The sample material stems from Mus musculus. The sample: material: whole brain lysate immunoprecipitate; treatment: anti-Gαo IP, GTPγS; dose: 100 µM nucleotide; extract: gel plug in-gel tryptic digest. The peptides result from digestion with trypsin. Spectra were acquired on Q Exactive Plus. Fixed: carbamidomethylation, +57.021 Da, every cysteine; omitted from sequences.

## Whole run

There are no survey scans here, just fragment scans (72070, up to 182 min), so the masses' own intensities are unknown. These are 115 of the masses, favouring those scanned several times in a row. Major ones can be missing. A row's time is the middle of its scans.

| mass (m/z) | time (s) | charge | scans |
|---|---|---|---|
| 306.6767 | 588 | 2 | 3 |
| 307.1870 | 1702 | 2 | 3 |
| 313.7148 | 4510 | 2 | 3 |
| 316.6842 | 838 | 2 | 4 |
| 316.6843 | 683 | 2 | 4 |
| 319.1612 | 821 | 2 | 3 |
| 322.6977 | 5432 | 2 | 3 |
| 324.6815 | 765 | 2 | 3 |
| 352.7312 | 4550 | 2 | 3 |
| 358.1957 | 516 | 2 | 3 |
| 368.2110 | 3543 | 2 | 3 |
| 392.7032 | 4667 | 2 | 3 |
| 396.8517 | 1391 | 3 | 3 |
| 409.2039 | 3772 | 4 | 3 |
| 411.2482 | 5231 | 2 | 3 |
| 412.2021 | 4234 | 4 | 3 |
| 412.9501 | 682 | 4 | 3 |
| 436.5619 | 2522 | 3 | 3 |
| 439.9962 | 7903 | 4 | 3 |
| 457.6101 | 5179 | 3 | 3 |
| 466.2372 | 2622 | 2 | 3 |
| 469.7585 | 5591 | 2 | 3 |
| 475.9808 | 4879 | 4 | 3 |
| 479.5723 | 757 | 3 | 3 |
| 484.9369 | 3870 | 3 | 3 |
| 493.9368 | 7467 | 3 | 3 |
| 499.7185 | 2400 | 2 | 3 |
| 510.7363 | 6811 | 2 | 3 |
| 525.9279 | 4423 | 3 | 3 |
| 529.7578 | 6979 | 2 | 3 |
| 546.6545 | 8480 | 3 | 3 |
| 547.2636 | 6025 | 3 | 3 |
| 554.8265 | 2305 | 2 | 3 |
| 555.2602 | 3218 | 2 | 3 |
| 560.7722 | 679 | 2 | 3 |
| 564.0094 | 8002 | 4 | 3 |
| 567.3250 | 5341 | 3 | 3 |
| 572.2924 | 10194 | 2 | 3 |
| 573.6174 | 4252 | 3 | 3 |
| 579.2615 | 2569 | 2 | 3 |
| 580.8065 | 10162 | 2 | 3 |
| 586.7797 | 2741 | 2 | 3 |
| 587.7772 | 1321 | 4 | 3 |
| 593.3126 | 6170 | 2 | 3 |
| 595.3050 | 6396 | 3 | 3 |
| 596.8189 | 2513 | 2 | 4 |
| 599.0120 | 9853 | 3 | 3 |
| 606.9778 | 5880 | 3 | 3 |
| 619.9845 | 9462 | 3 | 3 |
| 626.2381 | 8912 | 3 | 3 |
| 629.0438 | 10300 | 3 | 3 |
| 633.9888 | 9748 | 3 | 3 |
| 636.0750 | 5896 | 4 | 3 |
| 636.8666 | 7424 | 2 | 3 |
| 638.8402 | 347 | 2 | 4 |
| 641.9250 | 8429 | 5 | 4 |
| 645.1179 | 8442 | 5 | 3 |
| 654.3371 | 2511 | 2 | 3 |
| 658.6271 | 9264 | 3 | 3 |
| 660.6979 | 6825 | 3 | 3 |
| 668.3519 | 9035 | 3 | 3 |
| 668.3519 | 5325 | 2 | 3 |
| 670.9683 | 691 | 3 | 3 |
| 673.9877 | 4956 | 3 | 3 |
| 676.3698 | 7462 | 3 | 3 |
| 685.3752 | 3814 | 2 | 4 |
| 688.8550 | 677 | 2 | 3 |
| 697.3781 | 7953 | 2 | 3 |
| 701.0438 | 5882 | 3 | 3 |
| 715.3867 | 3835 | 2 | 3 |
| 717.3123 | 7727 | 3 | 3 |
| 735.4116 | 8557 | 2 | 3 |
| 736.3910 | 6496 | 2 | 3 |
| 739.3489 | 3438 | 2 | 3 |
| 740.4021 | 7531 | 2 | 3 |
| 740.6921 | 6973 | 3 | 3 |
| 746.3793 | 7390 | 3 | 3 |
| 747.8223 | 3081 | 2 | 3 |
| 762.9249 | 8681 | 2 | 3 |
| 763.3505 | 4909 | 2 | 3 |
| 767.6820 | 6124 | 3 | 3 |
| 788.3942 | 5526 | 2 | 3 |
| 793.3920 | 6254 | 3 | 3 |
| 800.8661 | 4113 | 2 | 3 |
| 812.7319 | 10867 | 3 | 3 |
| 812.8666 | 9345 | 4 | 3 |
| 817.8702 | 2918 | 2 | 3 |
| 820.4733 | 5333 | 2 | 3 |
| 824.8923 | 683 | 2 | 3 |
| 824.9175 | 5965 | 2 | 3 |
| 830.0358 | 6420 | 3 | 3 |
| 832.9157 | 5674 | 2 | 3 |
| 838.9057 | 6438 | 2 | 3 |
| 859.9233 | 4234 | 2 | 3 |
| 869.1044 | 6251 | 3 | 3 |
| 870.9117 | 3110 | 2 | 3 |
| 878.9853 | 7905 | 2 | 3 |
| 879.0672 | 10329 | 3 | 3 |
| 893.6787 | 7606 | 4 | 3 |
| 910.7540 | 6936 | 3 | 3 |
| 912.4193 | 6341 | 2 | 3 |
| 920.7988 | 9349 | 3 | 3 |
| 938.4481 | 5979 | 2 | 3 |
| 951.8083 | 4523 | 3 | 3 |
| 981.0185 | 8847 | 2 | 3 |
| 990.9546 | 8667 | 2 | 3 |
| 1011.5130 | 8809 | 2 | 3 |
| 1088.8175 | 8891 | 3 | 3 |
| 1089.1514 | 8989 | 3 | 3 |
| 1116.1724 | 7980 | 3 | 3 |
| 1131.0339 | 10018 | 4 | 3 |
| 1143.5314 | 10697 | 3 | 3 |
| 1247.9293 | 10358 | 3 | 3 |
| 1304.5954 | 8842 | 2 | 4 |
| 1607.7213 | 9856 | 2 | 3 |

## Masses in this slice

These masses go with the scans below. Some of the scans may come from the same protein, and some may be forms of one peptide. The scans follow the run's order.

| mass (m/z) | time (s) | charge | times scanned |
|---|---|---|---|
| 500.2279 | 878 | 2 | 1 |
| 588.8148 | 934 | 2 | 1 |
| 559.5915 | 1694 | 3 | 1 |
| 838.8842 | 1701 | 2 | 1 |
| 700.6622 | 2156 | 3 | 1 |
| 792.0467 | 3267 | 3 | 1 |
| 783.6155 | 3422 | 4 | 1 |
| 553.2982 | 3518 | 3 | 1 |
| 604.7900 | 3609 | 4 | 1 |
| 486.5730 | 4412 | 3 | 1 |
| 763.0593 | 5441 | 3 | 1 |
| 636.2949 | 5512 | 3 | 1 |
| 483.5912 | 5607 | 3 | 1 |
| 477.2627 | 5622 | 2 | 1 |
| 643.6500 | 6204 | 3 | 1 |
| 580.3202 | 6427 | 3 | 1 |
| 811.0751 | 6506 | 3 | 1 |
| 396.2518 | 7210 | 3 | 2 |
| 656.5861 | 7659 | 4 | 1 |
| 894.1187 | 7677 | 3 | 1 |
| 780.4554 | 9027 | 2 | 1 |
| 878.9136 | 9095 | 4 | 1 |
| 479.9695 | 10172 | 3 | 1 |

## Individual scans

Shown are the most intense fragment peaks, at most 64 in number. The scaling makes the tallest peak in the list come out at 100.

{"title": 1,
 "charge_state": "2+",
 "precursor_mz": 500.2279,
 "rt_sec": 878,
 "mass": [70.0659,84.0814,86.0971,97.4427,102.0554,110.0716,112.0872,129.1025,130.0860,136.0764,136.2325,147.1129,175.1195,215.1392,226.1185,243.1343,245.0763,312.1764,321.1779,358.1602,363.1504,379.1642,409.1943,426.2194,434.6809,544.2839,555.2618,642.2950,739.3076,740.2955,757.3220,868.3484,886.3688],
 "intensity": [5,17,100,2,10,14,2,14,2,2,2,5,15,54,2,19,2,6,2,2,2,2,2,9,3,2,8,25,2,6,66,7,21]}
Ion assignments: 175.12 -> y1 +R | 312.18 -> y2 +H | 426.22 -> y3 +N | 555.26 -> y4 +E | 642.30 -> y5 +S | 757.32 -> y6 +D | 379.16 -> y6++ | 886.37 -> y7 +E | 243.13 -> b2 +LE | 358.16 -> b3 +D | 409.19 -> y3-NH3 | 739.31 -> y6-H2O | 740.30 -> y6-NH3 | 868.35 -> y7-H2O | 434.68 -> y7-H2O++ | 215.14 -> a2 | 245.08 -> internal-ED | 86.10 -> immonium L/I | 102.06 -> immonium E | 110.07 -> immonium H | 112.09 -> immonium R-NH3
Peptide: LEDSENHR (very strong, 99%)
From: Rho guanine nucleotide exchange factor 7 (Arhgef7, Q9ES28)

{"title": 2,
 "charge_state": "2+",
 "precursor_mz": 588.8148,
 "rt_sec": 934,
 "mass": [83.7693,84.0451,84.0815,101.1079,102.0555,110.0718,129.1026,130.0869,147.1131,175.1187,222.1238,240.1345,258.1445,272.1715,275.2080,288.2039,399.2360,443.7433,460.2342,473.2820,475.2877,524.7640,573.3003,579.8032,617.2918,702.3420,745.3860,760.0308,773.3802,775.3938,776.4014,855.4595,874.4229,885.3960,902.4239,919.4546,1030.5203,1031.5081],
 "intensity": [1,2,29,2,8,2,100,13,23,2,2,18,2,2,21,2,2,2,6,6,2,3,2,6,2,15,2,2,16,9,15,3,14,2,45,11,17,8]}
Ion assignments: 147.11 -> y1 +K | 275.21 -> y2 +K | 475.29 -> y4 +AE | 399.24 -> b3 +RLE | 573.30 -> b5 +SS | 702.34 -> b6 +E | 773.38 -> b7 +A | 902.42 -> b8 +E | 1030.52 -> b9 +K | 129.10 -> y1-H2O | 130.09 -> y1-NH3 | 885.40 -> b8-NH3 | 745.39 -> a7 | 874.42 -> a8 | 84.05 -> immonium E-H2O | 84.08 -> immonium K-NH3 | 101.11 -> immonium K | 102.06 -> immonium E
Peptide: RLESSEAEKK (very strong, 99%)
From: Ankycorbin (Rai14, Q9EP71)

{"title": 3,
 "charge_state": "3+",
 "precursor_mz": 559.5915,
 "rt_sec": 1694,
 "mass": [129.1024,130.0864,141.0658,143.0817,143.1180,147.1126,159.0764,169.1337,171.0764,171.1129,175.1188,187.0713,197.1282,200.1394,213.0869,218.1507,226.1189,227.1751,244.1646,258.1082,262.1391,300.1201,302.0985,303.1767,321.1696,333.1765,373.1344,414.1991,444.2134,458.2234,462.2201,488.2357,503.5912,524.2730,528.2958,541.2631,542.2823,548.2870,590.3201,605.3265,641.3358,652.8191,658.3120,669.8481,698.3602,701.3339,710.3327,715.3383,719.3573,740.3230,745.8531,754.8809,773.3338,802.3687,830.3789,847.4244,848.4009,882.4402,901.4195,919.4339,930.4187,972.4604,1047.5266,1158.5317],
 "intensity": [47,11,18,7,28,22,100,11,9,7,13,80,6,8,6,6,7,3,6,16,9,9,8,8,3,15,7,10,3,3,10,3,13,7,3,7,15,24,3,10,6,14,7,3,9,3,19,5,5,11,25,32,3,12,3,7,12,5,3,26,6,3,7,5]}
Ion assignments: 147.11 -> y1 +K | 262.14 -> y2 +D | 333.18 -> y3 +A | 462.22 -> y4 +E | 590.32 -> y5 +K | 719.36 -> y6 +E | 848.40 -> y7 +E | 919.43 -> y8 +A | 1047.53 -> y9 +K | 524.27 -> y9++ | 652.82 -> y12++ +GEA | 710.33 -> y13++ +D | 745.85 -> y14++ +A | 187.07 -> b2 +DA | 258.11 -> b3 +A | 373.13 -> b4 +D | 129.10 -> y1-H2O | 130.09 -> y1-NH3 | 444.21 -> y4-H2O | 830.38 -> y7-H2O | 901.42 -> y8-H2O | 740.32 -> b8-H2O | 159.08 -> a2 | 143.08 -> internal-AA | 200.14 -> internal-AK | 302.10 -> internal-DGE | 458.22 -> internal-KAEE
Peptide: DAADGEAKAEEKEADK (very strong, 99%)
From: Brain acid soluble protein 1 (Basp1, Q91XV3)

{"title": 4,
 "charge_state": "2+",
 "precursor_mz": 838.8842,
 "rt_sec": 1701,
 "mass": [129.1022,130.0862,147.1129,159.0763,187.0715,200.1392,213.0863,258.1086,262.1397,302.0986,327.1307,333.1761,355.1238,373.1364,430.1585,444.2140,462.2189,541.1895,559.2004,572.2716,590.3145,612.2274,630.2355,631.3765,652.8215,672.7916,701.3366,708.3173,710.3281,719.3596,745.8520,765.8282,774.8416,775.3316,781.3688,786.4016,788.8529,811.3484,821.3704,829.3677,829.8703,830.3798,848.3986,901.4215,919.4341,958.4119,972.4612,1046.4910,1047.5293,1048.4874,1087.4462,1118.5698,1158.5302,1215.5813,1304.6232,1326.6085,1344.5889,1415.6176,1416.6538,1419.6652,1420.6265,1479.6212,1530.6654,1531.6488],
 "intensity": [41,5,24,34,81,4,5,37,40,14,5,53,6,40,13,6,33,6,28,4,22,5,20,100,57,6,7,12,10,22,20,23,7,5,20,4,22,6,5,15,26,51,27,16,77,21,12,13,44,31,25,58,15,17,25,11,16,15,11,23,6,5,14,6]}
The same neutral mass as scan 3, at another charge and at about the same time. Recurring here: that scan's y5, y6, y7, y8, y9, y12++, y13++ and y14++.
Ion assignments: 147.11 -> y1 +K | 262.14 -> y2 +D | 333.18 -> y3 +A | 462.22 -> y4 +E | 590.31 -> y5 +K | 719.36 -> y6 +E | 848.40 -> y7 +E | 919.43 -> y8 +A | 1047.53 -> y9 +K | 1118.57 -> y10 +A | 1304.62 -> y12 +GE | 652.82 -> y12++ | 1419.67 -> y13 +D | 710.33 -> y13++ | 745.85 -> y14++ +A | 781.37 -> y15++ +A | 187.07 -> b2 +DA | 258.11 -> b3 +A | 373.14 -> b4 +D | 430.16 -> b5 +G | 559.20 -> b6 +E | 630.24 -> b7 +A | 829.37 -> b9 +KA | 958.41 -> b10 +E | 1087.45 -> b11 +E | 1344.59 -> b13 +KE | 672.79 -> b13++ | 1415.62 -> b14 +A | 708.32 -> b14++ | 1530.67 -> b15 +D | 765.83 -> b15++ | 129.10 -> y1-H2O | 130.09 -> y1-NH3 | 444.21 -> y4-H2O | 901.42 -> y8-H2O | 355.12 -> b4-H2O | 541.19 -> b6-H2O | 612.23 -> b7-H2O | 811.35 -> b9-H2O | 159.08 -> a2 | 829.87 -> p-H2O++ | 830.38 -> p-NH3++ | 200.14 -> internal-AK | 302.10 -> internal-DGE
Peptide: DAADGEAKAEEKEADK (very strong, 99%)
From: Brain acid soluble protein 1 (Basp1, Q91XV3)

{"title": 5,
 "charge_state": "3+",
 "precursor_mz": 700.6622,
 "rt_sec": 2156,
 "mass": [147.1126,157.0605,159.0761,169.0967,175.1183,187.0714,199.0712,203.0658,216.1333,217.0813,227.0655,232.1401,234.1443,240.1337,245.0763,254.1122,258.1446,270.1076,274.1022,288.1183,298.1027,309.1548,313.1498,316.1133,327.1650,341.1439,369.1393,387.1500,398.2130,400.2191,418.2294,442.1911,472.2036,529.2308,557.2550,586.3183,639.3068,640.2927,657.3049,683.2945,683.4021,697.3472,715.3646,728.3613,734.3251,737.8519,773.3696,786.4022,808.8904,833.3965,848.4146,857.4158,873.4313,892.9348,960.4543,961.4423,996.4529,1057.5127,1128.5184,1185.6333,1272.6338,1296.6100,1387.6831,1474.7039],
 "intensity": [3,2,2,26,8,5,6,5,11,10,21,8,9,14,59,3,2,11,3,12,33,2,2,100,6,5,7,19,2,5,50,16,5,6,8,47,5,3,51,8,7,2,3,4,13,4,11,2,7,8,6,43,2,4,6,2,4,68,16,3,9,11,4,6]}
Ion assignments: 147.11 -> y1 +K | 234.14 -> y2 +S | 418.23 -> y4 +PS | 586.32 -> y6 +PA | 715.36 -> y7 +E | 786.40 -> y8 +A | 873.43 -> y9 +S | 960.45 -> y10 +S | 1057.51 -> y11 +P | 1272.63 -> y13 +SK | 1474.70 -> y15 +SD | 737.85 -> y15++ | 773.37 -> y16++ +A | 808.89 -> y17++ +A | 857.42 -> y18++ +P | 892.93 -> y19++ +A | 245.08 -> b2 +[+42.0106]-SD | 316.11 -> b3 +A | 387.15 -> b4 +A | 216.13 -> y2-H2O | 400.22 -> y4-H2O | 697.35 -> y7-H2O | 848.41 -> y18-H2O++ | 227.07 -> b2-H2O | 298.10 -> b3-H2O | 369.14 -> b4-H2O | 217.08 -> a2 | 288.12 -> a3 | 159.08 -> internal-AS | 169.10 -> internal-AP | 187.07 -> internal-DA | 203.07 -> internal-SD | 240.13 -> internal-AAP | 274.10 -> internal-ASD | 327.17 -> internal-PAAS | 442.19 -> internal-PAASD | 472.20 -> internal-PSSAE
Peptide: [+42.0106]-SDAAPAASDSKPSSAEPAPSSK (strong, 85%)
From: Brain acid soluble protein 1 (Basp1, Q91XV3)

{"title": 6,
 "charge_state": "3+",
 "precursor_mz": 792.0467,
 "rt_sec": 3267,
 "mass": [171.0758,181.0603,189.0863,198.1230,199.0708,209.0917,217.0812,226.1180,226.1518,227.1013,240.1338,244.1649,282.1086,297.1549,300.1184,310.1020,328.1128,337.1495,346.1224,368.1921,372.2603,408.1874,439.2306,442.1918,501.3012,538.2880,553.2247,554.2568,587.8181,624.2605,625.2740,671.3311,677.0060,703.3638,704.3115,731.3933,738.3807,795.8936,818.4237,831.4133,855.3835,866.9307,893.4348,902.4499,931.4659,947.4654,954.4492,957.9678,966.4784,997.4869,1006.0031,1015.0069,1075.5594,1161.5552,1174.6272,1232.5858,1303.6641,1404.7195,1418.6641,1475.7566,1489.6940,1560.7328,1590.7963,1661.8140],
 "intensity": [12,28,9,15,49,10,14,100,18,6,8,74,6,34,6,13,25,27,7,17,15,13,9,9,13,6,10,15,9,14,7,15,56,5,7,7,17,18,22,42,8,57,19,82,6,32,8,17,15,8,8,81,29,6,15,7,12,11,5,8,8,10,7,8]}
Ion assignments: 244.16 -> y2 +PK | 372.26 -> y3 +K | 501.30 -> y4 +E | 731.39 -> y6 +TE | 818.42 -> y7 +S | 947.47 -> y8 +E | 1075.56 -> y9 +K | 538.29 -> y9++ | 1174.63 -> y10 +V | 587.82 -> y10++ | 1303.66 -> y11 +E | 1404.72 -> y12 +T | 1475.76 -> y13 +A | 738.38 -> y13++ | 795.89 -> y14++ +D | 1661.81 -> y15 +A | 831.41 -> y15++ | 866.93 -> y16++ +A | 902.45 -> y17++ +A | 966.48 -> y18++ +Q | 1015.01 -> y19++ +P | 677.01 -> y19+++ | 217.08 -> b2 +ES | 346.12 -> b3 +E | 957.97 -> y18-NH3++ | 1006.00 -> y19-H2O++ | 199.07 -> b2-H2O | 328.11 -> b3-H2O | 553.22 -> b5-H2O | 624.26 -> b6-H2O | 189.09 -> a2 | 198.12 -> internal-PQ-CO | 209.09 -> internal-EP-H2O | 226.12 -> internal-PQ | 227.10 -> internal-EP | 297.15 -> internal-PQA | 368.19 -> internal-PQAA | 439.23 -> internal-PQAAA | 442.19 -> internal-SEPQ | 554.26 -> internal-PQAAAD
Peptide: ESEPQAAADATEVKESTEEKPK (very strong, 99%)
From: Brain acid soluble protein 1 (Basp1, Q91XV3)

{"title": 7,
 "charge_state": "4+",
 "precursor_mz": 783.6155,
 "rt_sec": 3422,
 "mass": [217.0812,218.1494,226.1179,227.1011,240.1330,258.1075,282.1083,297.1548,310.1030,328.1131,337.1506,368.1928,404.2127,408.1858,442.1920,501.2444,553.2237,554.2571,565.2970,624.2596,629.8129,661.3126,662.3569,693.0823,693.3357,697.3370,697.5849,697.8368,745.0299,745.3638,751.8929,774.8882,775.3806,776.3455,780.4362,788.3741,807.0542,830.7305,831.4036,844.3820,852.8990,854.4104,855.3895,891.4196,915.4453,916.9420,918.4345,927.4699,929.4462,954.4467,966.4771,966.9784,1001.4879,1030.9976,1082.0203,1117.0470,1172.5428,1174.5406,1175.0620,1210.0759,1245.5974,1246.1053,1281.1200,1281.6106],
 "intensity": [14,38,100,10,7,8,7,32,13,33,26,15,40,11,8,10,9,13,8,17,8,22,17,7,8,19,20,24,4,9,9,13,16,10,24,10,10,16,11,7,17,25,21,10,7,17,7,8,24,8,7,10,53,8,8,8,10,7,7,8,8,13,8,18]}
Relative to scan 6, the neutral mass is about 757.31 Da heavier. Shared peaks include that scan's b2. Shifted by that mass, divided by the ion's charge: scan 6's y2 to 1001.49 (y10 here), y9++ to 916.94 (y17++ here), y10++ to 966.48 (y18++ here), y13++ to 1117.05 (y21++ here), y14++ to 1174.54 (y22++ here).
Ion assignments: 218.15 -> y2 +AK | 404.21 -> y4 +GE | 661.31 -> y7 +AAD | 776.35 -> y8 +D | 1001.49 -> y10 +PK | 501.24 -> y10++ | 565.30 -> y11++ +K | 629.81 -> y12++ +E | 788.37 -> y15++ +STE | 852.90 -> y16++ +E | 916.94 -> y17++ +K | 966.48 -> y18++ +V | 1031.00 -> y19++ +E | 1117.05 -> y21++ +AT | 745.03 -> y21+++ | 1174.54 -> y22++ +D | 1210.08 -> y23++ +A | 807.05 -> y23+++ | 1245.60 -> y24++ +A | 830.73 -> y24+++ | 1281.12 -> y25++ +A | 854.41 -> y25+++ | 929.45 -> y27+++ +PQ | 697.34 -> y27++++ | 217.08 -> b2 +ES | 844.38 -> y16-NH3++ | 328.11 -> b3-H2O | 553.22 -> b5-H2O | 624.26 -> b6-H2O | 226.12 -> internal-PQ | 227.10 -> internal-EP | 258.11 -> internal-AAD | 297.15 -> internal-PQA | 368.19 -> internal-PQAA | 442.19 -> internal-SEPQ | 554.26 -> internal-PQAAAD | 697.58 -> y27++++ isotope | 697.84 -> y27++++ 2nd isotope | 745.36 -> y21+++ isotope | 966.98 -> y18++ isotope | 1246.11 -> y24++ isotope | 1281.61 -> y25++ isotope
Peptide: ESEPQAAADATEVKESTEEKPKDAADGEAK (very strong, 99%)
From: Brain acid soluble protein 1 (Basp1, Q91XV3)

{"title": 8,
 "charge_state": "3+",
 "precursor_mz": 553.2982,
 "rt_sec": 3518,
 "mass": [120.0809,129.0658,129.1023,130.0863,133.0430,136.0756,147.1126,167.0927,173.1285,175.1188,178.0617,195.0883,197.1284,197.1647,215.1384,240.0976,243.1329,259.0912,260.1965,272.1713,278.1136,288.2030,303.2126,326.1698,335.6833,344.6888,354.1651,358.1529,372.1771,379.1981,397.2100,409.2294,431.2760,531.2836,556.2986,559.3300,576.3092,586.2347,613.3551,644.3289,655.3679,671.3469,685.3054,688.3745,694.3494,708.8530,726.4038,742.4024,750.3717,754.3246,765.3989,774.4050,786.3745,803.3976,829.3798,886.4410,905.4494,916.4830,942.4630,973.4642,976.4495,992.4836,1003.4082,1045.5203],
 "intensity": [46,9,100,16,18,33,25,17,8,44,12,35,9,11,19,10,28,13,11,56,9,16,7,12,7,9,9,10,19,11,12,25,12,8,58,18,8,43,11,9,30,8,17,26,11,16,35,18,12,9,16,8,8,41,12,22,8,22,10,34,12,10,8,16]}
Ion assignments: 147.11 -> y1 +K | 303.21 -> y2 +R | 431.28 -> y3 +Q | 559.33 -> y4 +Q | 688.37 -> y5 +E | 344.69 -> y5++ | 803.40 -> y6 +D | 916.48 -> y7 +L | 1045.52 -> y8 +E | 644.33 -> y10++ +EL | 708.85 -> y11++ +E | 765.40 -> y12++ +L | 613.36 -> b5 | 742.40 -> b6 +E | 129.10 -> y1-H2O | 130.09 -> y1-NH3 | 671.35 -> y5-NH3 | 335.68 -> y5-H2O++ | 786.37 -> y6-NH3 | 354.17 -> internal-LEE-H2O | 372.18 -> internal-LEE
Peptide: KLEELELDEQQRK (very strong, 99%)
From: Dual specificity mitogen-activated protein kinase kinase 1 (Map2k1, P31938)

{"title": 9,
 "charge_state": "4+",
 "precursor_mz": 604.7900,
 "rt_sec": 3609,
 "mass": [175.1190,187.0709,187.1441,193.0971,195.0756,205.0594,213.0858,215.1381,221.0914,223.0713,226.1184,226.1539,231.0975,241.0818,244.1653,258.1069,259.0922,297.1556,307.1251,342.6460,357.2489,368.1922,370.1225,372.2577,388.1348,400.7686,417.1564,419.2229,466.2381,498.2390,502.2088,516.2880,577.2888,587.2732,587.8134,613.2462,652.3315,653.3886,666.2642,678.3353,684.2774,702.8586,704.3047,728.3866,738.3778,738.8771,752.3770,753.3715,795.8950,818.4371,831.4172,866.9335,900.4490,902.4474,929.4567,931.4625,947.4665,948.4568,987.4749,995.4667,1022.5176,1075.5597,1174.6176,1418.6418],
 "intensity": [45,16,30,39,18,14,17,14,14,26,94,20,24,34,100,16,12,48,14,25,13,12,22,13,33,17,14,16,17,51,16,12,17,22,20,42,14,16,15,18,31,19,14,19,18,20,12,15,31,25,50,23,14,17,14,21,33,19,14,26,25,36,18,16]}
Relative to scan 6, the neutral mass is about 42.01 Da heavier. Recurring here: that scan's y9, y10, y10++, y13++, y14++, y15++, y16++ and y17++. Moved by the same mass: scan 6's b2 to 259.09, b3 to 388.13.
Ion assignments: 244.17 -> y2 +PK | 372.26 -> y3 +K | 818.44 -> y7 | 947.47 -> y8 +E | 1075.56 -> y9 +K | 1174.62 -> y10 +V | 587.81 -> y10++ | 652.33 -> y11++ +E | 702.86 -> y12++ +T | 738.38 -> y13++ +A | 795.90 -> y14++ +D | 831.42 -> y15++ +A | 866.93 -> y16++ +A | 902.45 -> y17++ +A | 259.09 -> b2 +[+42.0106]-ES | 388.13 -> b3 +E | 613.25 -> b5 +PQ | 684.28 -> b6 +A | 226.15 -> y2-H2O | 929.46 -> y8-H2O | 241.08 -> b2-H2O | 370.12 -> b3-H2O | 666.26 -> b6-H2O | 231.10 -> a2 | 187.07 -> internal-AD | 226.12 -> internal-PQ | 258.11 -> internal-AAD | 297.16 -> internal-PQA | 368.19 -> internal-PQAA | 738.88 -> y13++ isotope
Peptide: [+42.0106]-ESEPQAAADATEVKESTEEKPK (strong, 85%)
From: Brain acid soluble protein 1 (Basp1, Q91XV3)

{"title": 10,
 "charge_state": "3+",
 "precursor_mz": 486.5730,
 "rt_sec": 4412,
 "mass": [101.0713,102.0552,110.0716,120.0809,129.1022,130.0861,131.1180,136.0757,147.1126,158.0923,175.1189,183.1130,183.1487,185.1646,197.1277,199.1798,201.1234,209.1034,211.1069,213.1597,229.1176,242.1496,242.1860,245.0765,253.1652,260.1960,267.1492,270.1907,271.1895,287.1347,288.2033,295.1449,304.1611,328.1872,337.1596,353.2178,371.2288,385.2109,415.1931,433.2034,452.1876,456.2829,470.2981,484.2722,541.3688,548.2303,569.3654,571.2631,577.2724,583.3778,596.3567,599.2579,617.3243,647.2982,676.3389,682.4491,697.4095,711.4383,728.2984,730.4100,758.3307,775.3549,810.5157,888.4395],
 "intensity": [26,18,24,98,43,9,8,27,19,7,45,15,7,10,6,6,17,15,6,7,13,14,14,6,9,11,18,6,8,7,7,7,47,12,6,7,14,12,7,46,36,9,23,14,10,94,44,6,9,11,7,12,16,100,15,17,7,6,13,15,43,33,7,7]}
Ion assignments: 147.11 -> y1 +K | 260.20 -> y2 +L | 617.32 -> y5 +NNE | 730.41 -> y6 +L | 209.10 -> b2 +HA | 337.16 -> b3 +Q | 452.19 -> b4 +D | 599.26 -> b5 +F | 728.30 -> b6 +E | 129.10 -> y1-H2O | 130.09 -> y1-NH3 | 242.19 -> y2-H2O | 371.23 -> y3-H2O | 647.30 -> b11-H2O++ | 571.26 -> a5 | 101.07 -> immonium Q | 102.06 -> immonium E | 110.07 -> immonium H | 120.08 -> immonium F
Peptide: HAQDFELNNELK (very strong, 99%)
From: Ras-specific guanine nucleotide-releasing factor 2 (Rasgrf2, P70392)

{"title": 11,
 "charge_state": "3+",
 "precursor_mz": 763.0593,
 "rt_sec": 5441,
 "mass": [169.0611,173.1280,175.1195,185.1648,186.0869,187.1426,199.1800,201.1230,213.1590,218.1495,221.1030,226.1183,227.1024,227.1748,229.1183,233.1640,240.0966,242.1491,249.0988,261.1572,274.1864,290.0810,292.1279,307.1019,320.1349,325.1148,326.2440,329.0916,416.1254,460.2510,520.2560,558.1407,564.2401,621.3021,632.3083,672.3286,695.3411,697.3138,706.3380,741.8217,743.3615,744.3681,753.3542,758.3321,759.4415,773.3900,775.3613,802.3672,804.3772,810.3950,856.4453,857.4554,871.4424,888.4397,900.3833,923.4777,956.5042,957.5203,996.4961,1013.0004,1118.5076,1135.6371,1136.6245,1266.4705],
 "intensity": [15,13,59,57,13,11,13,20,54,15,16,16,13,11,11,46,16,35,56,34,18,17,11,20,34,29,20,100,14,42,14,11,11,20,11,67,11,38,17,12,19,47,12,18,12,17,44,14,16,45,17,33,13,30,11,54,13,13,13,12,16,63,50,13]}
Ion assignments: no assignments
Peptide: not identified

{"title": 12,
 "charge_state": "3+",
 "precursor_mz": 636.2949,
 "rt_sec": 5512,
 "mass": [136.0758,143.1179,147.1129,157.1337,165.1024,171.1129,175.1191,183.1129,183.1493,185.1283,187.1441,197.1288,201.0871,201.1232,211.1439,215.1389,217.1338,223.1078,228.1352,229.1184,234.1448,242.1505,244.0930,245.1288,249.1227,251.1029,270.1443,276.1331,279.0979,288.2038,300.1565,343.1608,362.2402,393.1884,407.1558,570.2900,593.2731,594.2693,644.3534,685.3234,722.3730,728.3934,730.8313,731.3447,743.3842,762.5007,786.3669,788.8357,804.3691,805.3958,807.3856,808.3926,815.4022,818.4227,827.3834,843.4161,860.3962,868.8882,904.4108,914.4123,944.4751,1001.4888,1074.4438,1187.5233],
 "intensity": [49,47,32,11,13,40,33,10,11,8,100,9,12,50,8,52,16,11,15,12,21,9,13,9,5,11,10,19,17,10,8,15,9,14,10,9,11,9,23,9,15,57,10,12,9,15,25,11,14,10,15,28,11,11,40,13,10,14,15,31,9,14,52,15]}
Ion assignments: 175.12 -> y1 +R | 393.19 -> y3 +SM | 593.27 -> y5 +AE | 827.38 -> y7 +PH | 914.41 -> y8 +S | 1074.44 -> y9 +C | 1187.52 -> y10 +I | 594.27 -> y10++ | 215.14 -> b2 +TI | 788.84 -> y13-NH3++ | 197.13 -> b2-H2O | 187.14 -> a2 | 343.16 -> internal-VQD | 407.16 -> internal-QDY | 136.08 -> immonium Y
Peptide: TIVQDYICSPHAESMR (very strong, 99%)
From: Ras-specific guanine nucleotide-releasing factor 2 (Rasgrf2, P70392)

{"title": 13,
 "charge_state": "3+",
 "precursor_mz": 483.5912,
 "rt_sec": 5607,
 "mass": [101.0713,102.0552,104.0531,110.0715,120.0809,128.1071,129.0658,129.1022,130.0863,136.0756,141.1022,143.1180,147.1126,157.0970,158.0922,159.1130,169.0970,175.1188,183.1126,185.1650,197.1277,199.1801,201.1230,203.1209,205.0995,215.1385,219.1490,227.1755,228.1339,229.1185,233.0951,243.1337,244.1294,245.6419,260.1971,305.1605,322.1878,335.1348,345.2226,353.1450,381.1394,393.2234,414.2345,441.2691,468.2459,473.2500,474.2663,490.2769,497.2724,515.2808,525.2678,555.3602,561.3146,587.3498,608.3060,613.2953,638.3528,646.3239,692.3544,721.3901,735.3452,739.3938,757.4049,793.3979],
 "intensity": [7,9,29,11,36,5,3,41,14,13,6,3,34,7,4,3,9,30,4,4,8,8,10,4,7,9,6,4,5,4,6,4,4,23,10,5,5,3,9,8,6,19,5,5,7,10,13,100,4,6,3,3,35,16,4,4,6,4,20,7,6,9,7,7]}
Ion assignments: 175.12 -> y1 +R | 322.19 -> y2 +F | 393.22 -> y3 +A | 490.28 -> y4 +P | 245.64 -> y4++ | 561.31 -> y5 +A | 692.35 -> y6 +M | 793.40 -> y7 +T | 243.13 -> b2 +EI | 757.40 -> b7 | 158.09 -> y1-NH3 | 305.16 -> y2-NH3 | 473.25 -> y4-NH3 | 468.25 -> b4-H2O | 525.27 -> b5-H2O | 638.35 -> b6-H2O | 739.39 -> b7-H2O | 102.06 -> a1 | 215.14 -> a2 | 141.10 -> internal-AP-CO | 169.10 -> internal-AP | 205.10 -> internal-TM-CO | 233.10 -> internal-TM | 244.13 -> internal-KD | 414.23 -> internal-IKDG | 104.05 -> immonium M | 120.08 -> immonium F
Peptide: EIKDGITMAPAFR (very strong, 99%)
From: Fibronectin type III and SPRY domain-containing protein 1 (Fsd1, Q7TPM6)

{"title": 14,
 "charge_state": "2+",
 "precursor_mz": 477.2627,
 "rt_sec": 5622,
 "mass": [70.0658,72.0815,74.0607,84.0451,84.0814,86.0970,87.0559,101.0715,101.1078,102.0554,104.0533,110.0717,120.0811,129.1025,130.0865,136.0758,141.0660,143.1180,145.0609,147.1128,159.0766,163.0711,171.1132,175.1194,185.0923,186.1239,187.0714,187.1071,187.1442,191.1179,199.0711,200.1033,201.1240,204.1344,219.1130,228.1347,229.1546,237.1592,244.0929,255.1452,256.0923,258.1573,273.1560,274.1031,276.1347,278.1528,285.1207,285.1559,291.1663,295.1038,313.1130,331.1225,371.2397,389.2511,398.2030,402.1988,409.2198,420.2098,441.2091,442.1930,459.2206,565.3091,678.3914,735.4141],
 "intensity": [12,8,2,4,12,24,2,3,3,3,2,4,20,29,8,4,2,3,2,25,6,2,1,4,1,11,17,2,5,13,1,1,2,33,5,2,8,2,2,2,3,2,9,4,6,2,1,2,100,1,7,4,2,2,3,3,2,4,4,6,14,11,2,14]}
Ion assignments: 175.12 -> y1 +R | 409.22 -> y3 +AY | 565.31 -> y5 +GV | 678.39 -> y6 +L | 735.41 -> y7 +G | 219.11 -> b2 +AF | 276.13 -> b3 +G | 191.12 -> a2 | 228.13 -> internal-GLG | 72.08 -> immonium V | 86.10 -> immonium L/I | 120.08 -> immonium F | 136.08 -> immonium Y
Peptide: AFGLGVAYR (very strong, 99%)
From: Fibronectin type III and SPRY domain-containing protein 1 (Fsd1, Q7TPM6)

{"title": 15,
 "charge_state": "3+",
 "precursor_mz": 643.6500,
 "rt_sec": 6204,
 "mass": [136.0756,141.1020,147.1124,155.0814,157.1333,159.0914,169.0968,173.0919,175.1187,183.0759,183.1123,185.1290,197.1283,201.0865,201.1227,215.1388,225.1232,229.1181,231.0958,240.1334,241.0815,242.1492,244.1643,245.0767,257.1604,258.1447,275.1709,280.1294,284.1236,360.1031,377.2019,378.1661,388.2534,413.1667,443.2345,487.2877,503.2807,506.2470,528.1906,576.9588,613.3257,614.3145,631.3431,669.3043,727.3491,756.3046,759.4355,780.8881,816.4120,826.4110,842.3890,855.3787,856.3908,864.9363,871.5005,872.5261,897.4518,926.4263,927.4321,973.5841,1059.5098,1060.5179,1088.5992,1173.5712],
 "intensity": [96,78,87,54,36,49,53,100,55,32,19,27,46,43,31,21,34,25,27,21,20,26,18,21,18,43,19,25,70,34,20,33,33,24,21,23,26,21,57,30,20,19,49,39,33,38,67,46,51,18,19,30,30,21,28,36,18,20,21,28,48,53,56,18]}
Ion assignments: 147.11 -> y1 +K | 275.17 -> y2 +Q | 388.25 -> y3 +L | 503.28 -> y4 +D | 631.34 -> y5 +Q | 759.44 -> y6 +K | 872.53 -> y7 +L | 973.58 -> y8 +T | 487.29 -> y8++ | 1088.60 -> y9 +D | 780.89 -> y13++ | 816.41 -> y14++ +A | 864.94 -> y15++ +P | 576.96 -> y15+++ | 201.09 -> b2 +EA | 257.16 -> y2-H2O | 258.14 -> y2-NH3 | 613.33 -> y5-H2O | 614.31 -> y5-NH3 | 183.08 -> b2-H2O | 280.13 -> b3-H2O | 173.09 -> a2 | 240.13 -> internal-APA | 284.12 -> internal-PAD | 360.10 -> internal-DED | 413.17 -> internal-PADE | 528.19 -> internal-PADED
Peptide: EAPADEDIDTLKQDLQK (very strong, 99%)
From: Ankycorbin (Rai14, Q9EP71)
Likely interfering peptide: TEEQIAAEEAWYETEK/3 at m/z 642.96, with 231.10 -> b2 | 377.20 -> y3 | 506.25 -> y4 | 669.30 -> y5 | 926.43 -> y7

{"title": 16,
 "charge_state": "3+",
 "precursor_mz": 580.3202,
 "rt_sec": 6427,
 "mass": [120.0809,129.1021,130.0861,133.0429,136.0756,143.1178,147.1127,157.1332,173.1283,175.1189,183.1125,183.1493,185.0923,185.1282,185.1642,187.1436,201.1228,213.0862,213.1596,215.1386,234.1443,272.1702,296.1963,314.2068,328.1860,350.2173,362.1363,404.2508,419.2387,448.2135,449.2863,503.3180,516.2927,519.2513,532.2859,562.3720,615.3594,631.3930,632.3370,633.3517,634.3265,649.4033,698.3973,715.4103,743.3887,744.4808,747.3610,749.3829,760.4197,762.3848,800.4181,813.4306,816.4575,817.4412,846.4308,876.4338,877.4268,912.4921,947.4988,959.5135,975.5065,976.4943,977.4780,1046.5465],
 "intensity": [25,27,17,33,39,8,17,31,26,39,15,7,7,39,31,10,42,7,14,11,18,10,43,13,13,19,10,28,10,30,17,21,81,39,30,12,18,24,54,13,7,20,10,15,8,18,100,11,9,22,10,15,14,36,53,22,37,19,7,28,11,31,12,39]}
Ion assignments: 147.11 -> y1 +K | 234.14 -> y2 +S | 404.25 -> y4 +GL | 503.32 -> y5 +V | 760.42 -> y7 +QE | 817.44 -> y8 +G | 977.48 -> y9 +C | 813.43 -> y15++ | 213.16 -> b2 +LV | 350.22 -> b3 +H | 449.29 -> b4 +V | 562.37 -> b5 +L | 649.40 -> b6 +S | 129.10 -> y1-H2O | 130.09 -> y1-NH3 | 743.39 -> y7-NH3 | 800.42 -> y8-NH3 | 631.39 -> b6-H2O | 744.48 -> b7-H2O | 185.16 -> a2 | 296.20 -> internal-LSL-H2O | 314.21 -> internal-LSL | 133.04 -> immonium C(cam)
Peptide: LVHVLSLCGQEVGLSK (very strong, 99%)
From: Protein furry homolog (Fry, E9Q8I9)

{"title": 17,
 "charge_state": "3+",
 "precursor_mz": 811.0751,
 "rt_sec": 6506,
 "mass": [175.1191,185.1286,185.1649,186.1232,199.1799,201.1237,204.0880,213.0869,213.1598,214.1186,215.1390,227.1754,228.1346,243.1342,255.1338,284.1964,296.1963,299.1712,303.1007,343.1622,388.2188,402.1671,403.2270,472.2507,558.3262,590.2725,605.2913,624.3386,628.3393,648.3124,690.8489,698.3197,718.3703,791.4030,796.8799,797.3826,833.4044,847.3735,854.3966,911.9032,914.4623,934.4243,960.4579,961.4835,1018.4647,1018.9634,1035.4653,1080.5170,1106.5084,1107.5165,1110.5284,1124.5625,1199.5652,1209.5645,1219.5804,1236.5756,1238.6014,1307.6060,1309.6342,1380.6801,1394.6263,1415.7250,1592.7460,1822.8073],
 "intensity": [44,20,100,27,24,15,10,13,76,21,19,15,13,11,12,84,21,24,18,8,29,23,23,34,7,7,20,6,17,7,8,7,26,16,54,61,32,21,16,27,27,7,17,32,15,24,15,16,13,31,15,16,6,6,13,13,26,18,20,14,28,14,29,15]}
Ion assignments: 175.12 -> y1 +R | 403.23 -> y3 +VE | 605.29 -> y5 +SD | 718.37 -> y6 +I | 833.40 -> y7 +D | 961.48 -> y8 +K | 1124.56 -> y9 +Y | 1238.60 -> y10 +N | 1309.63 -> y11 +A | 1380.68 -> y12 +A | 690.85 -> y12++ | 1592.75 -> y14 +PD | 796.88 -> y14++ | 854.40 -> y15++ +D | 213.16 -> b2 +VI | 284.20 -> b3 +A | 472.25 -> y8-H2O++ | 1107.52 -> y9-NH3 | 791.40 -> b15-NH3++ | 185.16 -> a2 | 185.13 -> internal-IA | 186.12 -> internal-NV-CO | 201.12 -> internal-IS | 213.09 -> internal-DP | 214.12 -> internal-NV | 228.13 -> internal-IN | 299.17 -> internal-AIN | 797.38 -> y14++ isotope
Peptide: VIAINVNDPDAANYKDISDVER (very strong, 99%)
From: a variant or close relative of Inorganic pyrophosphatase (Ppa1, Q9D819)

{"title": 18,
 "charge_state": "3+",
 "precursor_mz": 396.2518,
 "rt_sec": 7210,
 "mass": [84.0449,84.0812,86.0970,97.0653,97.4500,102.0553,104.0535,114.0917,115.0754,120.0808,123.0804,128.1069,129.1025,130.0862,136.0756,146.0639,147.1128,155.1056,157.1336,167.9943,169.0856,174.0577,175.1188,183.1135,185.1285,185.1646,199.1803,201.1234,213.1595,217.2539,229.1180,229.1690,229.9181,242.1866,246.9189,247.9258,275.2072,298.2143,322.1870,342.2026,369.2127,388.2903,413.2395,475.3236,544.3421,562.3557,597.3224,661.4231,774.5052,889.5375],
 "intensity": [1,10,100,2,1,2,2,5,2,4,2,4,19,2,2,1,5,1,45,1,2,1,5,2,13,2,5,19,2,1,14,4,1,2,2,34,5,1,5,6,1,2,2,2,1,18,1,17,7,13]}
Ion assignments: 147.11 -> y1 +K | 275.21 -> y2 +K | 388.29 -> y3 +L | 475.32 -> y4 +S | 562.36 -> y5 +S | 661.42 -> y6 +V | 774.51 -> y7 +I | 889.54 -> y8 +D | 185.13 -> b2 +AL | 298.21 -> b3 +I | 413.24 -> b4 +D | 129.10 -> y1-H2O | 130.09 -> y1-NH3 | 544.34 -> y5-H2O | 157.13 -> a2 | 183.11 -> internal-SL-H2O | 185.16 -> internal-IV-CO | 201.12 -> internal-SL | 213.16 -> internal-IV | 229.12 -> internal-ID | 242.19 -> internal-LK | 342.20 -> internal-LID | 84.08 -> immonium K-NH3 | 86.10 -> immonium L/I
Peptide: ALIDIVSSLKK (very strong, 99%)
From: Acyl-CoA 6-desaturase (Fads2, Q9Z0R9)

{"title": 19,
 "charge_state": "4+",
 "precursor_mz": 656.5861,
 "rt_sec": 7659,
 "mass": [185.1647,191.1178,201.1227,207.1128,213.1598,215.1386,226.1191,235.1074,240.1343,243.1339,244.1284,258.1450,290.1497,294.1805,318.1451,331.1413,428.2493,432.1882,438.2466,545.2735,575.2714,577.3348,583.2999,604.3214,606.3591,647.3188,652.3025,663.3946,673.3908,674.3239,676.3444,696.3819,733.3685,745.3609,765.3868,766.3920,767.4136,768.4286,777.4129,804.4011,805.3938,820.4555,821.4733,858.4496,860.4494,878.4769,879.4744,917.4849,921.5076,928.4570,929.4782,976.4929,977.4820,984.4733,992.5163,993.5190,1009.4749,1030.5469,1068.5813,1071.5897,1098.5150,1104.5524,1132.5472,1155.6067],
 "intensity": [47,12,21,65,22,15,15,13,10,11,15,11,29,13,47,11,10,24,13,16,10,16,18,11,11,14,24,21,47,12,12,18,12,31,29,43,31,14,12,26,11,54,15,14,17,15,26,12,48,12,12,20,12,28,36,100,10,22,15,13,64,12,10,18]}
Ion assignments: no assignments
Peptide: no peptide assigned
Some peaks fit a peptide that may have been co-isolated: GVSFTFGAEVVAK/2 at m/z 656.35, with 244.13 -> b3 | 673.39 -> y7 | 820.46 -> y8 | 921.51 -> y9 | 1155.61 -> y11

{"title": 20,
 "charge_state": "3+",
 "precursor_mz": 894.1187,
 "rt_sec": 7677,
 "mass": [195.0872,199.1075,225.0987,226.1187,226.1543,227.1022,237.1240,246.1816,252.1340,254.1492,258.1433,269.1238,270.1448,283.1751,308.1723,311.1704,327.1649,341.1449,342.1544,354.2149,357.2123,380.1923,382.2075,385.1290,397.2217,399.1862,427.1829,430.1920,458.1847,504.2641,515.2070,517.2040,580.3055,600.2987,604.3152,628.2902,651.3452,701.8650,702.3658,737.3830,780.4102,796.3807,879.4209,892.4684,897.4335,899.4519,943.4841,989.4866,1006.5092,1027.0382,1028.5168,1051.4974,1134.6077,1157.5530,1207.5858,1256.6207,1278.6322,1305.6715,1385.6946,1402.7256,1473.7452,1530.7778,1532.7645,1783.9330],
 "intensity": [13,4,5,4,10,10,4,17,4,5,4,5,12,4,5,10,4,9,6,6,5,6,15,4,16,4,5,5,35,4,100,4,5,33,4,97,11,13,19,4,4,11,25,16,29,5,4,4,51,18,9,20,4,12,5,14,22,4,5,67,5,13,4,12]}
Ion assignments: 246.18 -> y2 +VK | 504.26 -> y4 +EE | 780.41 -> y6 +LY | 1006.51 -> y8 +PE | 1134.61 -> y9 +K | 1305.67 -> y11 +GN | 1402.73 -> y12 +P | 701.87 -> y12++ | 1473.75 -> y13 +A | 737.38 -> y13++ | 1530.78 -> y14 +G | 1783.93 -> y17 +PGV | 892.47 -> y17++ | 1027.04 -> y20++ +PAT | 458.18 -> b3 +[+42.0106]-MFH | 515.21 -> b4 +G | 628.29 -> b5 +I | 796.38 -> b7 +PA | 897.43 -> b8 +T | 1051.50 -> b10 +PG | 1207.59 -> b12 +VG | 1278.63 -> b13 +A | 357.21 -> y3-H2O | 989.49 -> y8-NH3 | 1385.69 -> y12-NH3 | 879.42 -> b8-H2O | 430.19 -> a3 | 600.30 -> a5 | 195.09 -> internal-HG | 199.11 -> internal-TP | 226.12 -> internal-GAP | 226.15 -> internal-KP | 227.10 -> internal-PE | 252.13 -> internal-PAT-H2O | 254.15 -> internal-PGV | 269.12 -> internal-PGN | 270.14 -> internal-PAT | 308.17 -> internal-HGI | 311.17 -> internal-PGVG | 327.16 -> internal-ATPG | 342.15 -> internal-FHG | 382.21 -> internal-PGVGA | 397.22 -> internal-PGNK | 702.37 -> y12++ isotope
Peptide: [+42.0106]-MFHGIPATPGVGAPGNKPELYEEVK (very strong, 99%)
From: Vacuolar protein sorting-associated protein 28 homolog (Vps28, Q9D1C8)

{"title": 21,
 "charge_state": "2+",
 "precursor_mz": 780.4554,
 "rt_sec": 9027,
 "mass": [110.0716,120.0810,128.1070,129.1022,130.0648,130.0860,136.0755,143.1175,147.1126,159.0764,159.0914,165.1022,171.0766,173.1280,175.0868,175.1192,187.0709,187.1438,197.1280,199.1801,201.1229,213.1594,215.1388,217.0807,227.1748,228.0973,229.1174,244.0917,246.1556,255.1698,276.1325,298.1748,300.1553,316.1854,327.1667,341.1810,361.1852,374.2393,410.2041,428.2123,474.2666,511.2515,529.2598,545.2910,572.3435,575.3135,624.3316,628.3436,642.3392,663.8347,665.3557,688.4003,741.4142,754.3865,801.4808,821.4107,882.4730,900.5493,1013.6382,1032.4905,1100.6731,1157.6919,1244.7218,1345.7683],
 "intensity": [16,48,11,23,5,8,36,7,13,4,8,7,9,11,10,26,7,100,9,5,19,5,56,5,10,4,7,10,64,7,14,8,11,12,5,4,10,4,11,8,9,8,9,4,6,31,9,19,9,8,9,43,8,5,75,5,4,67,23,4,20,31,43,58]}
Ion assignments: 175.12 -> y1 +R | 246.16 -> y2 +A | 361.19 -> y3 +D | 474.27 -> y4 +L | 575.31 -> y5 +T | 688.40 -> y6 +L | 801.48 -> y7 +L | 900.55 -> y8 +V | 1013.64 -> y9 +L | 1100.67 -> y10 +S | 1157.69 -> y11 +G | 1244.72 -> y12 +S | 1345.77 -> y13 +T | 215.14 -> b2 +TL | 316.19 -> b3 +T | 197.13 -> b2-H2O | 298.17 -> b3-H2O | 529.26 -> b6-H2O | 642.34 -> b7-H2O | 741.41 -> b8-H2O | 187.14 -> a2 | 159.08 -> internal-DA-CO | 173.13 -> internal-SL-CO | 187.07 -> internal-DA | 199.18 -> internal-LL-CO | 201.12 -> internal-SL | 213.16 -> internal-LV | 227.17 -> internal-LL | 229.12 -> internal-LD | 300.16 -> internal-LDA
Peptide: TLTSGSLVLLTLDAR (very strong, 99%)
From: AP-3 complex subunit beta-2 (Ap3b2, Q9JME5)

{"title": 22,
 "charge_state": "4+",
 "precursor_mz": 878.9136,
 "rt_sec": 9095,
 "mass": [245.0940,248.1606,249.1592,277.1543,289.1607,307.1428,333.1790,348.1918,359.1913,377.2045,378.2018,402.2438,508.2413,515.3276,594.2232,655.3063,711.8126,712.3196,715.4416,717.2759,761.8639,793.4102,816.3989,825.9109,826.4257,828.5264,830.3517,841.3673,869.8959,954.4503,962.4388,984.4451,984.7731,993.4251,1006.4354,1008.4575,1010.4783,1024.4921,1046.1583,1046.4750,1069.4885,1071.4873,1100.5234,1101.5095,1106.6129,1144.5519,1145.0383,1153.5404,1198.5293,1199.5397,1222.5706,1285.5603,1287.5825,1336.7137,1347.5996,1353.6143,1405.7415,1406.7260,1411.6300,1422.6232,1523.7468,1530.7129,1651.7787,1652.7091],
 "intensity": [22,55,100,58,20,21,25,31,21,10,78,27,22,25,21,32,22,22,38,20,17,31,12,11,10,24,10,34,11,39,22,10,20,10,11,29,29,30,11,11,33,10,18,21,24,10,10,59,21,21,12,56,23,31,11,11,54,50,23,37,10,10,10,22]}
Ion assignments: 248.16 -> y2 +TK | 377.20 -> y3 +E | 508.24 -> y4 +M | 655.31 -> y5 +F | 841.37 -> y7 +GE | 954.45 -> y8 +L | 1069.49 -> y9 +D | 1198.53 -> y10 +E | 1285.56 -> y11 +S | 1422.62 -> y12 +H | 711.81 -> y12++ | 1652.71 -> y14 +TE | 1153.54 -> y21++ | 984.45 -> y26+++ | 378.20 -> b3 +TLY | 1222.57 -> b22++ | 1046.16 -> b28+++ | 359.19 -> y3-H2O | 1144.55 -> y21-H2O++ | 1145.04 -> y21-NH3++ | 1287.58 -> b11-NH3 | 348.19 -> internal-YLA | 712.32 -> y12++ isotope | 984.77 -> y26+++ isotope | 1199.54 -> y10 isotope
Peptide: TLYLAYCANHPSAVSVLTEHSEDLGEFMETK (strong, 90%)
From: Rho guanine nucleotide exchange factor 7 (Arhgef7, Q9ES28)

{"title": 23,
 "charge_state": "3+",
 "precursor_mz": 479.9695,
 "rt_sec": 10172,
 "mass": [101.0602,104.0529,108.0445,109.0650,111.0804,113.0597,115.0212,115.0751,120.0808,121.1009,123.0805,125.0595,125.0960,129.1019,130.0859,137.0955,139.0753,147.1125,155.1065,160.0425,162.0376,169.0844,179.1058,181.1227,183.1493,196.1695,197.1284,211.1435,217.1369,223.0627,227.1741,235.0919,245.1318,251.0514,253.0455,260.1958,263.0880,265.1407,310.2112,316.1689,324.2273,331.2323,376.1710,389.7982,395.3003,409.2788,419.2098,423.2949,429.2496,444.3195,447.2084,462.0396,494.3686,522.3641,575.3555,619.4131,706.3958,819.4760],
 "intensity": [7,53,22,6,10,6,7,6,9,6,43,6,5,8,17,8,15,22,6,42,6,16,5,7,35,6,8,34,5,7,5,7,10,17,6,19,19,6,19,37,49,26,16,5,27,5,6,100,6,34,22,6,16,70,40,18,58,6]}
Ion assignments: 147.11 -> y1 +K | 260.20 -> y2 +I | 331.23 -> y3 +A | 444.32 -> y4 +L | 575.36 -> y5 +M | 706.40 -> y6 +M | 819.48 -> y7 +I | 197.13 -> b2 +VP | 310.21 -> b3 +I | 423.29 -> b4 +I | 522.36 -> b5 +V | 619.41 -> b6 +P | 129.10 -> y1-H2O | 130.09 -> y1-NH3 | 395.30 -> a4 | 494.37 -> a5 | 183.15 -> internal-PI-CO | 211.14 -> internal-PI | 217.14 -> internal-IM-CO | 227.17 -> internal-II | 235.09 -> internal-MM-CO | 245.13 -> internal-IM | 263.09 -> internal-MM | 316.17 -> internal-MLA | 324.23 -> internal-PII | 376.17 -> internal-IMM | 429.25 -> internal-MLAI | 447.21 -> internal-MMLA | 104.05 -> immonium M
Peptide: VPIIVPIMMLAIK (very strong, 99%)
From: AP-3 complex subunit beta-2 (Ap3b2, Q9JME5)

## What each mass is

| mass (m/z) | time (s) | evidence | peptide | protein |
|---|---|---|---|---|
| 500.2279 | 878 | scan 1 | LEDSENHR | Arhgef7 |
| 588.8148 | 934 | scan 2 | RLESSEAEKK | Rai14 |
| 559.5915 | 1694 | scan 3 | DAADGEAKAEEKEADK | Basp1 |
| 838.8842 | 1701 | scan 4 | DAADGEAKAEEKEADK | Basp1 |
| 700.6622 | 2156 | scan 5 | [+42.0106]-SDAAPAASDSKPSSAEPAPSSK | Basp1 |
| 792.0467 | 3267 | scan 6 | ESEPQAAADATEVKESTEEKPK | Basp1 |
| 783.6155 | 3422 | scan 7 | ESEPQAAADATEVKESTEEKPKDAADGEAK | Basp1 |
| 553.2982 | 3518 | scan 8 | KLEELELDEQQRK | Map2k1 |
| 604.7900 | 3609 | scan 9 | [+42.0106]-ESEPQAAADATEVKESTEEKPK | Basp1 |
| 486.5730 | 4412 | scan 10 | HAQDFELNNELK | Rasgrf2 |
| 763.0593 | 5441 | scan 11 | not assigned | - |
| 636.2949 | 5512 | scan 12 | TIVQDYICSPHAESMR | Rasgrf2 |
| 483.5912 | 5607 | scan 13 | EIKDGITMAPAFR | Fsd1 |
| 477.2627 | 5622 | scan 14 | AFGLGVAYR | Fsd1 |
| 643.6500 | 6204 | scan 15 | EAPADEDIDTLKQDLQK | Rai14 |
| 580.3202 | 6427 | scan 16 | LVHVLSLCGQEVGLSK | Fry |
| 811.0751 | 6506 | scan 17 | VIAINVNDPDAANYKDISDVER | a variant or close relative of Ppa1 |
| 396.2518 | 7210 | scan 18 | ALIDIVSSLKK | Fads2 |
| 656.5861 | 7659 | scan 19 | not assigned | - |
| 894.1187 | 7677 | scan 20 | [+42.0106]-MFHGIPATPGVGAPGNKPELYEEVK | Vps28 |
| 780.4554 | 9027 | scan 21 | TLTSGSLVLLTLDAR | Ap3b2 |
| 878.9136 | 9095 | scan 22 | TLYLAYCANHPSAVSVLTEHSEDLGEFMETK | Arhgef7 |
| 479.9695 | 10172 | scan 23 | VPIIVPIMMLAIK | Ap3b2 |

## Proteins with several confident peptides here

- Scans 1 and 22: 2 peptides of Rho guanine nucleotide exchange factor 7 (Arhgef7, Q9ES28). These scans cover residues 338-368 and 515-522 of its 862 residues.
- Scans 2 and 15: 2 peptides of Ankycorbin (Rai14, Q9EP71). These scans cover residues 445-454 and 525-541 of its 979 residues.
- Scans 3, 4, 5, 6, 7 and 9: 4 peptides of Brain acid soluble protein 1 (Basp1, Q91XV3). These scans cover residues 39-76 and 160-181 of its 226 residues.
- Scans 10 and 12: 2 peptides of Ras-specific guanine nucleotide-releasing factor 2 (Rasgrf2, P70392). These scans cover residues 227-242 and 881-892 of its 1189 residues.
- Scans 13 and 14: 2 peptides of Fibronectin type III and SPRY domain-containing protein 1 (Fsd1, Q7TPM6). These scans cover residues 119-131 and 368-376 of its 496 residues.
- Scans 21 and 23: 2 peptides of AP-3 complex subunit beta-2 (Ap3b2, Q9JME5). These scans cover residues 139-151 and 1038-1052 of its 1082 residues.